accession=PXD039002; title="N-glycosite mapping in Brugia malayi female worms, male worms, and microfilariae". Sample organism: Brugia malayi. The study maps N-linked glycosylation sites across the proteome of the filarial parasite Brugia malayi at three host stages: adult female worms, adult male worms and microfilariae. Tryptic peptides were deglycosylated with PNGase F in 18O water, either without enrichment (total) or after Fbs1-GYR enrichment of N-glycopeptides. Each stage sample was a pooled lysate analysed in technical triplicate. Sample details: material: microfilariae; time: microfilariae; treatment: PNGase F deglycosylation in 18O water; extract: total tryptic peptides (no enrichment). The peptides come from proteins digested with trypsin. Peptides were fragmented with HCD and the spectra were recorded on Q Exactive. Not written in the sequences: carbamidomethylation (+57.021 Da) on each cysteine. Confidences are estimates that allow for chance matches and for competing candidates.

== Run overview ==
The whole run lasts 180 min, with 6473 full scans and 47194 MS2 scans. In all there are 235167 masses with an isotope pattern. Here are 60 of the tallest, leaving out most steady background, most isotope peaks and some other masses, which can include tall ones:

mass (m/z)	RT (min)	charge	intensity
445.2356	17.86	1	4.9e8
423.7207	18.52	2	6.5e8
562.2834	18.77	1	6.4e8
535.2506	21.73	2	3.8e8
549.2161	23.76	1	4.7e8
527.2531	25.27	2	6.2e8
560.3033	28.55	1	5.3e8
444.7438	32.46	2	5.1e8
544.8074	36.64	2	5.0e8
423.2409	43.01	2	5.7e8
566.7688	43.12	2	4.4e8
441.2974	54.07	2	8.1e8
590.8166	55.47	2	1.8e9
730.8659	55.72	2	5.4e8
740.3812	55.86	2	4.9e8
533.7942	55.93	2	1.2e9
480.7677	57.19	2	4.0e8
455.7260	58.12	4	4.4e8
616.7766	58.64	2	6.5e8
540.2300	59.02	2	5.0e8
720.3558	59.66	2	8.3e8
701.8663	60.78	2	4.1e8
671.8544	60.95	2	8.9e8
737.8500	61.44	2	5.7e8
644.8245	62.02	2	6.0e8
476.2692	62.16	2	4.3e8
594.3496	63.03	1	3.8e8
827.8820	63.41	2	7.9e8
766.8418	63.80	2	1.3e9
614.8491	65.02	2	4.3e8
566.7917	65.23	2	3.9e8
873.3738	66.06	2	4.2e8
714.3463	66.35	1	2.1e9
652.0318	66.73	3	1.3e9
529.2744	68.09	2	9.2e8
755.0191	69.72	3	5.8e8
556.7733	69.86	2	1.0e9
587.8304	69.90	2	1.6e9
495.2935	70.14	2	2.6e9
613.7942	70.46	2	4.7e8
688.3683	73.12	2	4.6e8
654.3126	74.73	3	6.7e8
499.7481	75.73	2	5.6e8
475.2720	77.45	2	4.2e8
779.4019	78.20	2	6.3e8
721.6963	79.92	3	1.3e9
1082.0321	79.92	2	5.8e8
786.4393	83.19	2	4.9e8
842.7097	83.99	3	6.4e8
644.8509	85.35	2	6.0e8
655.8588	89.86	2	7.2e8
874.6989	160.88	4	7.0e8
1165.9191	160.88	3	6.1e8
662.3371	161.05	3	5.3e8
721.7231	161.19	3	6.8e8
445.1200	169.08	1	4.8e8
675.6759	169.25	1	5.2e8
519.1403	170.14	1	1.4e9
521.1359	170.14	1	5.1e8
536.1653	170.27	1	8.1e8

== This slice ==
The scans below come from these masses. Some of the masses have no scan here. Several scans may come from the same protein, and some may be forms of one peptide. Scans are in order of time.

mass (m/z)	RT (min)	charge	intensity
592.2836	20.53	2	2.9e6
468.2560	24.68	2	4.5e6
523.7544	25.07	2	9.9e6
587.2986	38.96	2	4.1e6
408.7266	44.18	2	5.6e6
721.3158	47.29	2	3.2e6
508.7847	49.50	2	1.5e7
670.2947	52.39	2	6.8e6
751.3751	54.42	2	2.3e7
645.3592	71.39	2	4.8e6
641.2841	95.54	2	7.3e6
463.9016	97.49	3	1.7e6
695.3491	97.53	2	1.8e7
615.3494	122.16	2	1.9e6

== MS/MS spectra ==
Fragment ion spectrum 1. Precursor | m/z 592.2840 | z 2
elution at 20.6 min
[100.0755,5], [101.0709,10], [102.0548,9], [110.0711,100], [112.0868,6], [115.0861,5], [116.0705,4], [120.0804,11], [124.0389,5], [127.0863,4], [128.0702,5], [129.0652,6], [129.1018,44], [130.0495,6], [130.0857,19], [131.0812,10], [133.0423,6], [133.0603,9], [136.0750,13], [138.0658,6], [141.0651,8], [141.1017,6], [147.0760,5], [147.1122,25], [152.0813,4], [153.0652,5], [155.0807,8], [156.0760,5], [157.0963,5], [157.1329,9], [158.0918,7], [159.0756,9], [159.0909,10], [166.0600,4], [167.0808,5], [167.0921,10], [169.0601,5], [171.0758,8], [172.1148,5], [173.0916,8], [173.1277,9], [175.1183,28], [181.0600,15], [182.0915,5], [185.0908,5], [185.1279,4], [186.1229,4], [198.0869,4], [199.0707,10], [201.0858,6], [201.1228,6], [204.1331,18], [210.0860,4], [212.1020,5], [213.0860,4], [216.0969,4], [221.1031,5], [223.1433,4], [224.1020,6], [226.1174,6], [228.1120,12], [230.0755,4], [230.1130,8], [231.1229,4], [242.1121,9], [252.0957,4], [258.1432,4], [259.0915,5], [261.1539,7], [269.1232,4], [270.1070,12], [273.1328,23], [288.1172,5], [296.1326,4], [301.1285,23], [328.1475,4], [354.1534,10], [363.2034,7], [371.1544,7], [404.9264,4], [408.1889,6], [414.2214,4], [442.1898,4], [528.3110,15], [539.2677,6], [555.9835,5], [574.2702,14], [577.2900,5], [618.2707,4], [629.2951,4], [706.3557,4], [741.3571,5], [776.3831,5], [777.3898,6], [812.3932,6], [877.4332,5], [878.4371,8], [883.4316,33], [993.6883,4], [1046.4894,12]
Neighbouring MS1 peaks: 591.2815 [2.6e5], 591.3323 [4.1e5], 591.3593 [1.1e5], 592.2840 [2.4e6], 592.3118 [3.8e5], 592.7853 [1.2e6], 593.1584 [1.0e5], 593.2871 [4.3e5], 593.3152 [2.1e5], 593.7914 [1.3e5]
Peptide: HYAASHVQDR, probability 85%
Peak annotations: y1 (175.1183); y6 (741.3571); y7 (812.3932); y8 (883.4316); y9 (1046.4894); b2 (301.1285); y1-NH3 (158.0918); b3-H2O (354.1534); a2 (273.1328); int(AAS-H2O) (212.1020); int(AAS) (230.1130); int(ASH) (296.1326); Q immonium (101.0709); H immonium (110.0711); R-NH3 immonium (112.0868); Y immonium (136.0750)

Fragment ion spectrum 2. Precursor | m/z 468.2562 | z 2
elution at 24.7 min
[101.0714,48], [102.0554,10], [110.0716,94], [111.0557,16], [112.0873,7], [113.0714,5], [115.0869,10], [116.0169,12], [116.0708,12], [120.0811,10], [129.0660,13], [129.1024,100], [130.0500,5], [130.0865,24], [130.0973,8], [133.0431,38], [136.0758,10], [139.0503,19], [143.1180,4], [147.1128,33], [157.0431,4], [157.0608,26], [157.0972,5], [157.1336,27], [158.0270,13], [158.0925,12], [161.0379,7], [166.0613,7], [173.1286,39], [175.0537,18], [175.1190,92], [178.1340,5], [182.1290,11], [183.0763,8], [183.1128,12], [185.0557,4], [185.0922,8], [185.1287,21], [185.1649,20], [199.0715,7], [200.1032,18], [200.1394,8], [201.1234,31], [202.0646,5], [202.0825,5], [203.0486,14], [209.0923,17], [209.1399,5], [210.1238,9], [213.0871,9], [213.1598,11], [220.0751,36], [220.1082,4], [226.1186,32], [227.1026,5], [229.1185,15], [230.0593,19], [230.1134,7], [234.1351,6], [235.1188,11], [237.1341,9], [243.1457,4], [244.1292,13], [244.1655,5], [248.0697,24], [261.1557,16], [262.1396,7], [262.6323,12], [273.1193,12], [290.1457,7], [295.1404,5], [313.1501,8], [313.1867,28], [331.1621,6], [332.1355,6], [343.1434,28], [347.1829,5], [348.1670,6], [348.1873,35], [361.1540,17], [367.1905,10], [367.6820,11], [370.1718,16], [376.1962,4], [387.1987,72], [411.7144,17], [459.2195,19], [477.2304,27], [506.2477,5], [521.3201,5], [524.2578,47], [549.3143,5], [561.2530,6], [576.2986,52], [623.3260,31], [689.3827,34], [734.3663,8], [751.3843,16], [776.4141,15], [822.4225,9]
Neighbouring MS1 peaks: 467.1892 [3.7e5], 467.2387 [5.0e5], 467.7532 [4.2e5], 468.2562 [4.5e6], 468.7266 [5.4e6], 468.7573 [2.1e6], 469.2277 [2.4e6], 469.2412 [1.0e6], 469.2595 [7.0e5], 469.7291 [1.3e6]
Peptide: LAQVHPDR, probability 99%
Peak annotations: y1 (175.1190); y2 (290.1457); y3 (387.1987); y4 (524.2578); y4²⁺ (262.6323); y5 (623.3260); y6 (751.3843); y6²⁺ (376.1962); y7 (822.4225); y7²⁺ (411.7144); b2 (185.1287); b3 (313.1867); b5 (549.3143); y1-NH3 (158.0925); y2-NH3 (273.1193); y3-NH3 (370.1718); y4-H2O (506.2477); y6-H2O²⁺ (367.1905); y6-NH3²⁺ (367.6820); a2 (157.1336); a5 (521.3201); Q immonium (101.0714); H immonium (110.0716); R-NH3 immonium (112.0873)
Another precursor seems to contribute: CSIVESNK (2+, m/z 468.73): y1 (147.1128); b2 (248.0697); y2 (261.1557); y3 (348.1873); b3 (361.1540); y4 (477.2304); y5 (576.2986); y6 (689.3827); y7 (776.4141)

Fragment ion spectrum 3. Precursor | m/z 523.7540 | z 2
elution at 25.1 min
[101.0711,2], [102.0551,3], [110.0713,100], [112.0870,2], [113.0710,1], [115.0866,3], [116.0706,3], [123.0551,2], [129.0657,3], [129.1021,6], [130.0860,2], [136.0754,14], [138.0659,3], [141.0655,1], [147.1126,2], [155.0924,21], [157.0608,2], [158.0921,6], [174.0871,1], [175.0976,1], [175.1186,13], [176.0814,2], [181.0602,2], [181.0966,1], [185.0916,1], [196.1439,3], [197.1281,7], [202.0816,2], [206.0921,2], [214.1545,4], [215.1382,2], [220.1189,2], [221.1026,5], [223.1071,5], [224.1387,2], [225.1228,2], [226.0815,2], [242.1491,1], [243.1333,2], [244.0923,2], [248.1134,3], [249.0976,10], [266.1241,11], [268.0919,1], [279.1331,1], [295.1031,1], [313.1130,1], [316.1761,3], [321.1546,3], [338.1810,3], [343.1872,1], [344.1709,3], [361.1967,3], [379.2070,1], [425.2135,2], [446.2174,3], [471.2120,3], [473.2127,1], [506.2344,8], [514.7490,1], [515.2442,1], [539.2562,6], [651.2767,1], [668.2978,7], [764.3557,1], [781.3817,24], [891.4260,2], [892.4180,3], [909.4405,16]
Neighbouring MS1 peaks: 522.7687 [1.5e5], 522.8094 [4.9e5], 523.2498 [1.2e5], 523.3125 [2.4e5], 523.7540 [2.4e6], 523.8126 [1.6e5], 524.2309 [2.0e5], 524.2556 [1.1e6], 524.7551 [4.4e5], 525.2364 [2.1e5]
Peptide: HQLENSYR, probability 99%
Peak annotations: y1 (175.1186); y2 (338.1810); y3 (425.2135); y4 (539.2562); y5 (668.2978); y6 (781.3817); y7 (909.4405); b2 (266.1241); b3 (379.2070); y1-NH3 (158.0921); y2-NH3 (321.1546); y5-NH3 (651.2767); y6-NH3 (764.3557); y7-H2O (891.4260); y7-NH3 (892.4180); y7-H2O²⁺ (446.2174); b2-H2O (248.1134); b2-NH3 (249.0976); b3-H2O (361.1967); p-H2O²⁺ (514.7490); p-NH3²⁺ (515.2442); int(NS-CO) (174.0871); int(NS) (202.0816); int(QL-CO) (214.1545); int(LE-CO) (215.1382); int(LE-H2O) (225.1228); int(EN-H2O) (226.0815); int(QL) (242.1491); int(LE) (243.1333); int(EN) (244.0923); Q immonium (101.0711); E immonium (102.0551); H immonium (110.0713); R-NH3 immonium (112.0870); Y immonium (136.0754)

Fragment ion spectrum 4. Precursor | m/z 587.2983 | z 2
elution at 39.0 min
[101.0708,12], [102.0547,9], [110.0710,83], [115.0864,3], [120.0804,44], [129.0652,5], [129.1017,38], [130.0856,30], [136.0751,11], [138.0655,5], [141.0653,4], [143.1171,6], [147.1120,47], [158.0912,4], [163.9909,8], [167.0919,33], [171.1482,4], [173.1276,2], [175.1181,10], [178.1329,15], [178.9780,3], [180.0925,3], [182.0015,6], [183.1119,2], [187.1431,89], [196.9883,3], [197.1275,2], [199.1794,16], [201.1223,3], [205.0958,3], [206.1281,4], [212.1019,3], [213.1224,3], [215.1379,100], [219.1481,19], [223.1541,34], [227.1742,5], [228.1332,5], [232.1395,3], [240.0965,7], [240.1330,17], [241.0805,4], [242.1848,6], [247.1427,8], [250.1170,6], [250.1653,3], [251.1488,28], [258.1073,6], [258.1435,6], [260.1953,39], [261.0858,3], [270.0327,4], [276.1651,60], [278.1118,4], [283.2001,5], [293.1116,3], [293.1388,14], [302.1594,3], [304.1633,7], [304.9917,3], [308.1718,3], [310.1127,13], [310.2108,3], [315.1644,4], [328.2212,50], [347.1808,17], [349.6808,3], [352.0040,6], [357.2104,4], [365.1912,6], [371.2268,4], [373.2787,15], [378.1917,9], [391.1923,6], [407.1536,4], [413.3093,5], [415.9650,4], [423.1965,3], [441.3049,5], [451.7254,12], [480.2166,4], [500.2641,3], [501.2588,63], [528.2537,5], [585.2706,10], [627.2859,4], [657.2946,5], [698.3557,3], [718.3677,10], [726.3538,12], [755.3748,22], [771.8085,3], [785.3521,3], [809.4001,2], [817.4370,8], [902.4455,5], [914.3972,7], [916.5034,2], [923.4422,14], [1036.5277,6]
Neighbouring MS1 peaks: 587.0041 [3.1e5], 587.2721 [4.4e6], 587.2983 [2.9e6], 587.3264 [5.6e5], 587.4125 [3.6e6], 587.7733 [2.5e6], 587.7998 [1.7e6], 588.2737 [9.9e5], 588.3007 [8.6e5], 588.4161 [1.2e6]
Peptide: HLNYEQELK, probability 99%
Peak annotations: y1 (147.1120); y2 (260.1953); y6 (809.4001); y7 (923.4422); y8 (1036.5277); b2 (251.1488); b3 (365.1912); b4 (528.2537); b5 (657.2946); b6 (785.3521); b7 (914.3972); y1-H2O (129.1017); y1-NH3 (130.0856); y2-H2O (242.1848); y3-H2O (371.2268); y4-NH3 (500.2641); b3-H2O (347.1808); a2 (223.1541); int(LNY) (391.1923); int(NYE) (407.1536); Q immonium (101.0708); E immonium (102.0547); H immonium (110.0710); Y immonium (136.0751)

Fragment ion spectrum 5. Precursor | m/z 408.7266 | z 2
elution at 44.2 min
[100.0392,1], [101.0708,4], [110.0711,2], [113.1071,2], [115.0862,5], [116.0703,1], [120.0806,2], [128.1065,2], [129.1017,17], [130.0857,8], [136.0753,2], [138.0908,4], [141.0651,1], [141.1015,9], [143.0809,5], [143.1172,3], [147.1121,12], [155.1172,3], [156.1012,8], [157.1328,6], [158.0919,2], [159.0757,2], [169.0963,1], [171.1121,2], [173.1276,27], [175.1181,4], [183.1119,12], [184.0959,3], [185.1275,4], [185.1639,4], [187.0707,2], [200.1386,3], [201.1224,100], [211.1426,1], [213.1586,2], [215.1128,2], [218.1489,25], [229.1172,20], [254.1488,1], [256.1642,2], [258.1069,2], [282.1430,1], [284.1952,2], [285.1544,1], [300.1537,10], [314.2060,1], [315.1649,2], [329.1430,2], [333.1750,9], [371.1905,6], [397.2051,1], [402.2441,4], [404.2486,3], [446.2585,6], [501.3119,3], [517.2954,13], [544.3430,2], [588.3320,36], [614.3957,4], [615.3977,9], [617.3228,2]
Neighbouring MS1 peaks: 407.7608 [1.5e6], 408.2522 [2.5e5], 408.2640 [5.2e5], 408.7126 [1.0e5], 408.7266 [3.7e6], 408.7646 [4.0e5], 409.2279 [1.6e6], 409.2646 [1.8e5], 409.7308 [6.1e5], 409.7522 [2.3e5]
Peptide: DLAALDAK, probability 99%
Peak annotations: y1 (147.1121); y2 (218.1489); y3 (333.1750); y4 (446.2585); y5 (517.2954); y6 (588.3320); b2 (229.1172); b3 (300.1537); b4 (371.1905); y1-H2O (129.1017); y1-NH3 (130.0857); y2-H2O (200.1386); y3-H2O (315.1649); b3-H2O (282.1430); a2 (201.1224); int(AA-CO) (115.0862); int(AA) (143.0809); int(LA-CO) (157.1328); int(DA-CO) (159.0757); int(LA) (185.1275); int(DA) (187.0707); int(LAA) (256.1642)

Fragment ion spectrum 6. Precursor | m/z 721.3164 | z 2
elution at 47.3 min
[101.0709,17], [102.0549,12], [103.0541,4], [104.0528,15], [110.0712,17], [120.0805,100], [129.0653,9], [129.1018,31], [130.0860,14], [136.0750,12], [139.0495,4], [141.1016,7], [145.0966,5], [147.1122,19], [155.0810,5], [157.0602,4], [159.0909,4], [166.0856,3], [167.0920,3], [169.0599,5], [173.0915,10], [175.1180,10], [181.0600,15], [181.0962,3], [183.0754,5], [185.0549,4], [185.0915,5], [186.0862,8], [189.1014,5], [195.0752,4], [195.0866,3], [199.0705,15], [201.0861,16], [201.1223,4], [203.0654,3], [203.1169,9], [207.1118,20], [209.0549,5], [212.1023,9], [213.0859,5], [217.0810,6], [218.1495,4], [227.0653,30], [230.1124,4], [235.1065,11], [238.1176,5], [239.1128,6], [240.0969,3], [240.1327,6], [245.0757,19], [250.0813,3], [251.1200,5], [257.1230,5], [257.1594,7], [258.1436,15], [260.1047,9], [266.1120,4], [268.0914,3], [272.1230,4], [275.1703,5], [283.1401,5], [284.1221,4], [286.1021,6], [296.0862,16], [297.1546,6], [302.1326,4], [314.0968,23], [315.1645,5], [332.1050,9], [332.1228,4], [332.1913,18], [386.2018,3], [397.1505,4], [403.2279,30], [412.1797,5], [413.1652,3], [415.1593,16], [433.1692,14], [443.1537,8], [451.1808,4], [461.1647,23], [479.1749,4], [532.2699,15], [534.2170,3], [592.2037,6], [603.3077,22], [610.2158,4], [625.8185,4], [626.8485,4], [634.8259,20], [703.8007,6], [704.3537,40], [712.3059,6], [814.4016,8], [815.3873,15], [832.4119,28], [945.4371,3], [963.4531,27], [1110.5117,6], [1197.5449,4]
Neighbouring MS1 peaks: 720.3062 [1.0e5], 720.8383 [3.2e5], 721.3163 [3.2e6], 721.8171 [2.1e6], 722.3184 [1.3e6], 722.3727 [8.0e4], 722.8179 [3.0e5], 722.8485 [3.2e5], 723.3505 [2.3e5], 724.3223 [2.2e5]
Peptide: EDSFMQTAEAGQK, probability 99%
Peak annotations: y1 (147.1122); y2 (275.1703); y3 (332.1913); y4 (403.2279); y5 (532.2699); y6 (603.3077); y7 (704.3537); y8 (832.4119); y9 (963.4531); y10 (1110.5117); y11 (1197.5449); b2 (245.0757); b3 (332.1050); b4 (479.1749); b5 (610.2158); y1-H2O (129.1018); y1-NH3 (130.0860); y2-H2O (257.1594); y2-NH3 (258.1436); y3-NH3 (315.1645); y4-NH3 (386.2018); y8-H2O (814.4016); y8-NH3 (815.3873); y9-H2O (945.4371); b2-H2O (227.0653); b3-H2O (314.0968); b4-H2O (461.1647); b5-H2O (592.2037); a1 (102.0549); a2 (217.0810); a4 (451.1808); p-H2O²⁺ (712.3059); int(AG) (129.0653); int(TA-CO) (145.0966); int(TA-H2O) (155.0810); int(TA) (173.0915); int(AE-H2O) (183.0754); int(DS-H2O) (185.0549); int(GQ) (186.0862); int(AE) (201.0861); int(DS) (203.0654); int(SF-CO) (207.1118); int(QT-H2O) (212.1023); int(QT) (230.1124); int(SF) (235.1065); int(AGQ) (257.1230); int(MQ) (260.1047); int(AEA) (272.1230); int(TAE-H2O) (284.1221); int(TAE) (302.1326); Q immonium (101.0709); M immonium (104.0528); F immonium (120.0805)

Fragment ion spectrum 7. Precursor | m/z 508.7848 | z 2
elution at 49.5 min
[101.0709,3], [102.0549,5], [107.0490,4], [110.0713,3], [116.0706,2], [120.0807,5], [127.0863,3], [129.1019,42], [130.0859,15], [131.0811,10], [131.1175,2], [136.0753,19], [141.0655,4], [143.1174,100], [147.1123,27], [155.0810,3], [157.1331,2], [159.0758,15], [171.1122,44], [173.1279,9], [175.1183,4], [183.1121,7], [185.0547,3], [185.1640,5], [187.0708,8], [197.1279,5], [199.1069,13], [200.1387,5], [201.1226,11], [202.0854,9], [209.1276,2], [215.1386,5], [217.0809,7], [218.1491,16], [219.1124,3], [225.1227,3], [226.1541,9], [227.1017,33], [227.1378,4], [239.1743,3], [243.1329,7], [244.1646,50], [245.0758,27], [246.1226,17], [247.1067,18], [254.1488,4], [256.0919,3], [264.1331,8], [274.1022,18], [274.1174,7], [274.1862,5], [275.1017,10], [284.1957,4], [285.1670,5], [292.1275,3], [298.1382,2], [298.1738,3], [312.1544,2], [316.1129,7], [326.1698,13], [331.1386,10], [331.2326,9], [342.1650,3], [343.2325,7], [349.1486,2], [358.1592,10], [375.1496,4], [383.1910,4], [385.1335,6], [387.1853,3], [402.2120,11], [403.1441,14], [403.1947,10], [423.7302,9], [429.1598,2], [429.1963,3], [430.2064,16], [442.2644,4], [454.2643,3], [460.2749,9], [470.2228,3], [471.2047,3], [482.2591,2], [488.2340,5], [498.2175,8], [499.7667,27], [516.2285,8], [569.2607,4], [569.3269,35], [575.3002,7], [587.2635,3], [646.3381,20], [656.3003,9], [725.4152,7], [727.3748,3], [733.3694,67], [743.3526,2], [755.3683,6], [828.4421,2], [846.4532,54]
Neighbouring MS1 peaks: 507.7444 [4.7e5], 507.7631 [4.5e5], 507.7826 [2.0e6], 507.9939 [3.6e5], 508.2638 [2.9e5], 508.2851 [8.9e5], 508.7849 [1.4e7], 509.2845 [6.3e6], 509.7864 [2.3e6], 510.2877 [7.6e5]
Peptide: AVISADELAK, probability 99%
Peak annotations: y1 (147.1123); y2 (218.1491); y3 (331.2326); y4 (460.2749); y5 (575.3002); y6 (646.3381); y7 (733.3694); y8 (846.4532); y8²⁺ (423.7302); b2 (171.1122); b3 (284.1957); b5 (442.2644); y1-H2O (129.1019); y1-NH3 (130.0859); y2-H2O (200.1387); y2-NH3 (201.1226); y8-H2O (828.4421); a2 (143.1174); int(SAD-H2O) (256.0919); int(SAD) (274.1022); int(ADE) (316.1129); int(DEL) (358.1592); int(ISAD) (387.1853); int(SADE) (403.1441); int(ADEL) (429.1963); E immonium (102.0549)
Another precursor seems to contribute: QYGVPEVPK (2+, m/z 508.77): y2 (244.1646); b2 (292.1275); y3 (343.2325); b3 (349.1486); y5 (569.3269); y7 (725.4152)

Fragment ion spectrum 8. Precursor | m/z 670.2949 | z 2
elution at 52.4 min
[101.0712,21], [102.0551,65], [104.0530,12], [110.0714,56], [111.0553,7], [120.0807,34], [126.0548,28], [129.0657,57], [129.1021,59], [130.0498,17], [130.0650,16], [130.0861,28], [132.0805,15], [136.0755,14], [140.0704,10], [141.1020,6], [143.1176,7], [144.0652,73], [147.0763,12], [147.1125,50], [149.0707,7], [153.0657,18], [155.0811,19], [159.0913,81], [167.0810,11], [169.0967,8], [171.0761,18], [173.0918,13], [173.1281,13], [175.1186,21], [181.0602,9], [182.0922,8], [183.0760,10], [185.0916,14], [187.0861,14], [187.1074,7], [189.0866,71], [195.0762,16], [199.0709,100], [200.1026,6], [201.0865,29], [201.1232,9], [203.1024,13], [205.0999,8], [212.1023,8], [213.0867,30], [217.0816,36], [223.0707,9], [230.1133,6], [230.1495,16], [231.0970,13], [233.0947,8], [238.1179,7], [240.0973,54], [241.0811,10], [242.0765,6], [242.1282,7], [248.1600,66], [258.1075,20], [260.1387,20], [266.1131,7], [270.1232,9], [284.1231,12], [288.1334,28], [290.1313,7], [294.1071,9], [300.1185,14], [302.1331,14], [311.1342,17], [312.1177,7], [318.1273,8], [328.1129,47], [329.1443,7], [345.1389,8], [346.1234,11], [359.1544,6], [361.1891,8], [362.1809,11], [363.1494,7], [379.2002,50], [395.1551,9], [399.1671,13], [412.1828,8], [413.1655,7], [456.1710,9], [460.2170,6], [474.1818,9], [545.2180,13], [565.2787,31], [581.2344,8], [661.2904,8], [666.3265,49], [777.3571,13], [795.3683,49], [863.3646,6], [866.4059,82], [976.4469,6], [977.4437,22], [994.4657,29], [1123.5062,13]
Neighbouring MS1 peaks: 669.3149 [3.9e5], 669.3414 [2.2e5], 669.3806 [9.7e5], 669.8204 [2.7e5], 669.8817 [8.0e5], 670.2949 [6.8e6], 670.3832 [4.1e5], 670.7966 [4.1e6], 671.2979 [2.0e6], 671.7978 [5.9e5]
Peptide: DTEQAETWMTK, probability 99%
Peak annotations: y1 (147.1125); y2 (248.1600); y3 (379.2002); y4 (565.2787); y5 (666.3265); y6 (795.3683); y7 (866.4059); y8 (994.4657); y9 (1123.5062); b2 (217.0816); b3 (346.1234); b4 (474.1818); b5 (545.2180); y1-H2O (129.1021); y1-NH3 (130.0861); y2-H2O (230.1495); y3-H2O (361.1891); y6-H2O (777.3571); y8-H2O (976.4469); y8-NH3 (977.4437); b2-H2O (199.0709); b3-H2O (328.1129); b4-H2O (456.1710); a2 (189.0866); a3 (318.1273); p-H2O²⁺ (661.2904); int(AE-CO) (173.0918); int(AE-H2O) (183.0760); int(QA) (200.1026); int(AE) (201.0865); int(TE-CO) (203.1024); int(MT-CO) (205.0999); int(TE-H2O) (213.0867); int(EQ-CO) (230.1133); int(TE) (231.0970); int(MT) (233.0947); int(EQ-H2O) (240.0973); int(EQ) (258.1075); int(TW-CO) (260.1387); int(TW-H2O) (270.1232); int(AET-H2O) (284.1231); int(TW) (288.1334); int(AET) (302.1331); int(EQA-H2O) (311.1342); int(EQA) (329.1443); int(TEQ) (359.1544); Q immonium (101.0712); E immonium (102.0551); M immonium (104.0530); W immonium (159.0913)

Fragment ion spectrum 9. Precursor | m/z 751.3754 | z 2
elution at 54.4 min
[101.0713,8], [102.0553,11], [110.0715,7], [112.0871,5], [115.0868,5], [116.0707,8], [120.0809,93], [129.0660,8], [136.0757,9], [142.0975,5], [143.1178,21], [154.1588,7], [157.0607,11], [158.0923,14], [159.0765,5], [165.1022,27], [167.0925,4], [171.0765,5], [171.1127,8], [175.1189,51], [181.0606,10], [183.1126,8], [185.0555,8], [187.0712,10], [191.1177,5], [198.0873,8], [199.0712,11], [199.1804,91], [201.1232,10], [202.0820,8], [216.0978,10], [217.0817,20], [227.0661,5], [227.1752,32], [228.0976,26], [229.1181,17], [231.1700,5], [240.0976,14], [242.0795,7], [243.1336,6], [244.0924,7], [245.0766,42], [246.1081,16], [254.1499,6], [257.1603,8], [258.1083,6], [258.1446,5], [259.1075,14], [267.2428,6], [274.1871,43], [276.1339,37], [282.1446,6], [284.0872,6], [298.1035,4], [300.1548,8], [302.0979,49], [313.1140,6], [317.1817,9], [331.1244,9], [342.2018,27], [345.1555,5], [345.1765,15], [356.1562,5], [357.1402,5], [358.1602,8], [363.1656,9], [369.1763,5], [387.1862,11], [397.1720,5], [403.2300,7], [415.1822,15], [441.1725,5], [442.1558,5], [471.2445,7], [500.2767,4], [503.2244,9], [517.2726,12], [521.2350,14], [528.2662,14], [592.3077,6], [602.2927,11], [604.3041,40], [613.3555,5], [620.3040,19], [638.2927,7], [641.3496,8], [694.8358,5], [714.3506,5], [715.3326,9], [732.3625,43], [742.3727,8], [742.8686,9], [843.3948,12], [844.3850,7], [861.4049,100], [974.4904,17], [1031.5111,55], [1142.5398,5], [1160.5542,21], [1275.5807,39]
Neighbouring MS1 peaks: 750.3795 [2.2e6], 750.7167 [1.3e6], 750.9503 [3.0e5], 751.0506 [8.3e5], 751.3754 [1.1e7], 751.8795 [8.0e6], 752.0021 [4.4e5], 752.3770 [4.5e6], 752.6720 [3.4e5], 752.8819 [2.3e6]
Peptide: LLDEGIEQSNEVR, probability 99%
Peak annotations: y1 (175.1189); y2 (274.1871); y3 (403.2300); y4 (517.2726); y5 (604.3041); y6 (732.3625); y7 (861.4049); y8 (974.4904); y9 (1031.5111); y10 (1160.5542); y11 (1275.5807); y11²⁺ (638.2927); y12²⁺ (694.8358); b2 (227.1752); b3 (342.2018); b4 (471.2445); b5 (528.2662); b6 (641.3496); y1-NH3 (158.0923); y2-NH3 (257.1603); y6-H2O (714.3506); y6-NH3 (715.3326); y7-H2O (843.3948); y7-NH3 (844.3850); y10-H2O (1142.5398); a2 (199.1804); a6 (613.3555); p-H2O²⁺ (742.3727); p-NH3²⁺ (742.8686); int(GI-CO) (143.1178); int(EG-CO) (159.0765); int(GI) (171.1127); int(EG) (187.0712); int(QS-H2O) (198.0873); int(LD-CO) (201.1232); int(SN) (202.0820); int(QS) (216.0978); int(DE-CO) (217.0817); int(DE-H2O) (227.0661); int(LD) (229.1181); int(EQ-H2O) (240.0976); int(IE) (243.1336); int(NE) (244.0924); int(DE) (245.0766); int(EQ) (258.1083); int(EGI-H2O) (282.1446); int(DEG-H2O) (284.0872); int(EGI) (300.1548); int(DEG) (302.0979); int(SNE-H2O) (313.1140); int(SNE) (331.1244); int(LDE) (358.1602); int(LDEG) (415.1822); Q immonium (101.0713); E immonium (102.0553); R-NH3 immonium (112.0871)

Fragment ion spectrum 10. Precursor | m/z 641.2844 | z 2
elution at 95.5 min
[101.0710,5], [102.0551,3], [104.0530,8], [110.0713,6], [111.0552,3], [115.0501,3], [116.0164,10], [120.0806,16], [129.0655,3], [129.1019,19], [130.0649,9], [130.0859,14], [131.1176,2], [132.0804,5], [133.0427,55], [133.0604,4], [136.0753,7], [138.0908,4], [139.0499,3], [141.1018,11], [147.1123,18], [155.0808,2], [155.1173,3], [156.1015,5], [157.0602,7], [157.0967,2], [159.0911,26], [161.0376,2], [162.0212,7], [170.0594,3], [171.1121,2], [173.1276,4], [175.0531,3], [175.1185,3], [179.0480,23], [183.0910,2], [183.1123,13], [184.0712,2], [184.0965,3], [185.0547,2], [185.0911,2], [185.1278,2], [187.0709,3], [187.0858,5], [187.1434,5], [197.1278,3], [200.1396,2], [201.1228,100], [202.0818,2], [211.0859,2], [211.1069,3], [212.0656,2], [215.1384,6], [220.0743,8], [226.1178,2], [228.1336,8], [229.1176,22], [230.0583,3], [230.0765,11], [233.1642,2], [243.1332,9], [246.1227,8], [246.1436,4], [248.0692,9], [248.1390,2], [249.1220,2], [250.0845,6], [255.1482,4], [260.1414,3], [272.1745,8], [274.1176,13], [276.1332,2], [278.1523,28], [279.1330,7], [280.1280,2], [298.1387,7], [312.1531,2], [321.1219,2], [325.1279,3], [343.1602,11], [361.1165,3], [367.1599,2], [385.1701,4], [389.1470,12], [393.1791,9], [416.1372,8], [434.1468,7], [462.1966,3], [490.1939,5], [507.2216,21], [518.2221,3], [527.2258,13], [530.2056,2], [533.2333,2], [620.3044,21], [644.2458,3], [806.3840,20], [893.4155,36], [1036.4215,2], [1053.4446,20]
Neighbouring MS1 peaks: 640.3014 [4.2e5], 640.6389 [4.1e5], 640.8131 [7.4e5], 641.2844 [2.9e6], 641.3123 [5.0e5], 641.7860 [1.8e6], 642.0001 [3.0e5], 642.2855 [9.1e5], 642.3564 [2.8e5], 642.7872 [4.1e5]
Peptide: DLCSWINDMK, probability 99%
Peak annotations: y1 (147.1123); y2 (278.1523); y3 (393.1791); y4 (507.2216); y5 (620.3044); y6 (806.3840); y7 (893.4155); y8 (1053.4446); y8²⁺ (527.2258); b2 (229.1176); b3 (389.1470); y1-H2O (129.1019); y1-NH3 (130.0859); y2-H2O (260.1414); y4-NH3 (490.1939); y8-NH3 (1036.4215); y8-H2O²⁺ (518.2221); b2-H2O (211.1069); b5-H2O (644.2458); a2 (201.1228); int(IN-CO) (200.1396); int(ND-CO) (202.0818); int(CS-CO) (220.0743); int(IN) (228.1336); int(CS-H2O) (230.0583); int(ND) (230.0765); int(SW-CO) (246.1227); int(CS) (248.0692); int(SW) (274.1176); int(IND) (343.1602); int(NDM) (361.1165); int(CSW-H2O) (416.1372); int(CSW) (434.1468); M immonium (104.0530); C(cam) immonium (133.0427); W immonium (159.0911)

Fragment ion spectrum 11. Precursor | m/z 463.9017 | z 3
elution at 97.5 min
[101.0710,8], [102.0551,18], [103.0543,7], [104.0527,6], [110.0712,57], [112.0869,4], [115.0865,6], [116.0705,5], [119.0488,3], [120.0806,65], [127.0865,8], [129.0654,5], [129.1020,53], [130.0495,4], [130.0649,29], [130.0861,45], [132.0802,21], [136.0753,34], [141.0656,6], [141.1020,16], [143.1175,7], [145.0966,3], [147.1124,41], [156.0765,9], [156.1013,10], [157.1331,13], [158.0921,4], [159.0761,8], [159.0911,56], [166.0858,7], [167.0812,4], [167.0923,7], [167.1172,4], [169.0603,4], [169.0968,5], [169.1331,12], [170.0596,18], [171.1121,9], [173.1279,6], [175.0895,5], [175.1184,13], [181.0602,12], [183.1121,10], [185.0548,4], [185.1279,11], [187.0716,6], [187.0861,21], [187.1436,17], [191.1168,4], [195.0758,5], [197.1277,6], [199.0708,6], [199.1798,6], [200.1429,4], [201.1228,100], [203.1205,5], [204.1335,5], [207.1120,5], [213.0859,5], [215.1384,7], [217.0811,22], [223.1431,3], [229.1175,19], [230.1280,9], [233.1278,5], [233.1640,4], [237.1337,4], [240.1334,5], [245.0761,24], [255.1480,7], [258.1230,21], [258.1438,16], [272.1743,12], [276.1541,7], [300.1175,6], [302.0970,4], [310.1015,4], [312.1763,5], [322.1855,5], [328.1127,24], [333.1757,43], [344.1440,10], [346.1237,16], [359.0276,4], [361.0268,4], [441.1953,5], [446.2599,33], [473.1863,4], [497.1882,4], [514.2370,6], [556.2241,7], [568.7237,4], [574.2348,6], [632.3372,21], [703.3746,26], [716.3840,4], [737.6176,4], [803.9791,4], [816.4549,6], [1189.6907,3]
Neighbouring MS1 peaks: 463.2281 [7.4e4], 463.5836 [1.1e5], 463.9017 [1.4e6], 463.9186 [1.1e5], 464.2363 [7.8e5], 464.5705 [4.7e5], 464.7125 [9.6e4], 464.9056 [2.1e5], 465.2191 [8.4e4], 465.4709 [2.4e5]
Peptide: DIDETLAWIGEK, probability 99%
Peak annotations: y1 (147.1124); y2 (276.1541); y3 (333.1757); y3²⁺ (167.0923); y4 (446.2599); y5 (632.3372); y6 (703.3746); y7 (816.4549); b2 (229.1175); b3 (344.1440); b4 (473.1863); b5 (574.2348); y1-H2O (129.1020); y1-NH3 (130.0861); y2-H2O (258.1438); b5-H2O (556.2241); a2 (201.1228); int(DET-H2O) (328.1127); int(DET) (346.1237); E immonium (102.0551); W immonium (159.0911)

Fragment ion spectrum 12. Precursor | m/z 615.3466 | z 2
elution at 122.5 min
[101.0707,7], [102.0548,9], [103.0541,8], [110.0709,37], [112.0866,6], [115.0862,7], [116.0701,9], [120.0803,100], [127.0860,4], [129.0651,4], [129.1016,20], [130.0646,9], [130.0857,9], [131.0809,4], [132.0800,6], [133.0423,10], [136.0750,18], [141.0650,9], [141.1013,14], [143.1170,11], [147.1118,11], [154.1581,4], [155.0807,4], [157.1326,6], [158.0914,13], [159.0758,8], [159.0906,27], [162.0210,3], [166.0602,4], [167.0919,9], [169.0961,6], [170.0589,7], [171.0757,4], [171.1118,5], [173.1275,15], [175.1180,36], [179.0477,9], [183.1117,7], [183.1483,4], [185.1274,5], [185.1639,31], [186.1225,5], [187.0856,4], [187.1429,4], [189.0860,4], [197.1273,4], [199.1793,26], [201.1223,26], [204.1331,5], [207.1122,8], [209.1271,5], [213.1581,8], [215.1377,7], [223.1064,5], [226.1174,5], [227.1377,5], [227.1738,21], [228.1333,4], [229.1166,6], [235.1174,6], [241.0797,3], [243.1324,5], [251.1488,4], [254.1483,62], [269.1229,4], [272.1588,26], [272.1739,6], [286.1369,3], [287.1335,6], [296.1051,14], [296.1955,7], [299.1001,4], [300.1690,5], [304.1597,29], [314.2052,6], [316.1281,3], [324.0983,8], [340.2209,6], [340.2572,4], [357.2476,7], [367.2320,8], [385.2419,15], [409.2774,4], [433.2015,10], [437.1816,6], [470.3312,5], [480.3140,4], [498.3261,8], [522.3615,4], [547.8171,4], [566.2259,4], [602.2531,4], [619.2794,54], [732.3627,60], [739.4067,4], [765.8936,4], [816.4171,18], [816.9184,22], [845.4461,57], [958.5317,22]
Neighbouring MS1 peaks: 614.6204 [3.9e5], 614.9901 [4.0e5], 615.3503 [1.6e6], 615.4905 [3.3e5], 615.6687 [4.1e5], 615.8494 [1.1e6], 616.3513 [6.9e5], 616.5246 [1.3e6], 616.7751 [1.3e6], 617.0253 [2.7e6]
Peptide: ASLLLLWEER, probability 99%
Peak annotations: y1 (175.1180); y2 (304.1597); y3 (433.2015); y4 (619.2794); y5 (732.3627); y6 (845.4461); y7 (958.5317); b2 (159.0758); b3 (272.1588); b4 (385.2419); b5 (498.3261); y1-NH3 (158.0914); y2-NH3 (287.1335); y4-NH3 (602.2531); b2-H2O (141.0650); b3-H2O (254.1483); b4-H2O (367.2320); b5-H2O (480.3140); a2 (131.0809); a4 (357.2476); a5 (470.3312); int(SLL-H2O) (296.1955); int(SLL) (314.2052); int(LLL) (340.2572); E immonium (102.0548); R-NH3 immonium (112.0866); W immonium (159.0906)

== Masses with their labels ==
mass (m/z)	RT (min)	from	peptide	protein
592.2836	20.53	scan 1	HYAASHVQDR	Bma-spc-1
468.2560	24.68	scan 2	LAQVHPDR	Bma-spc-1
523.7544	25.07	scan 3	HQLENSYR	Bma-spc-1
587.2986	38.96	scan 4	HLNYEQELK	Bma-spc-1
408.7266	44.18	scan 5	DLAALDAK	Bma-spc-1
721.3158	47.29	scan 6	EDSFMQTAEAGQK	Bma-spc-1
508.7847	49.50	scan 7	AVISADELAK	Bma-spc-1
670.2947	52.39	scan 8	DTEQAETWMTK	Bma-spc-1
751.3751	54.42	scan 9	LLDEGIEQSNEVR	Bma-spc-1
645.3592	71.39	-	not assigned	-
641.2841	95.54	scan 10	DLCSWINDMK	Bma-spc-1
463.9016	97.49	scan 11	DIDETLAWIGEK	Bma-spc-1
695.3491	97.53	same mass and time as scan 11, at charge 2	DIDETLAWIGEK	Bma-spc-1
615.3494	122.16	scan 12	ASLLLLWEER	Bma-spc-1

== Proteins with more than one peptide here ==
- Scans 1, 2, 3, 4, 5, 6, 7, 8, 9, 10, 11 and 12: 12 peptides of BMA-SPC-1 (Bma-spc-1, A0A0H5S2L4). These scans cover residues 280-291, 320-327, 338-345, 389-408, 431-456, 467-476, 492-502, 584-591, 631-639 and 660-669 of its 2424 residues.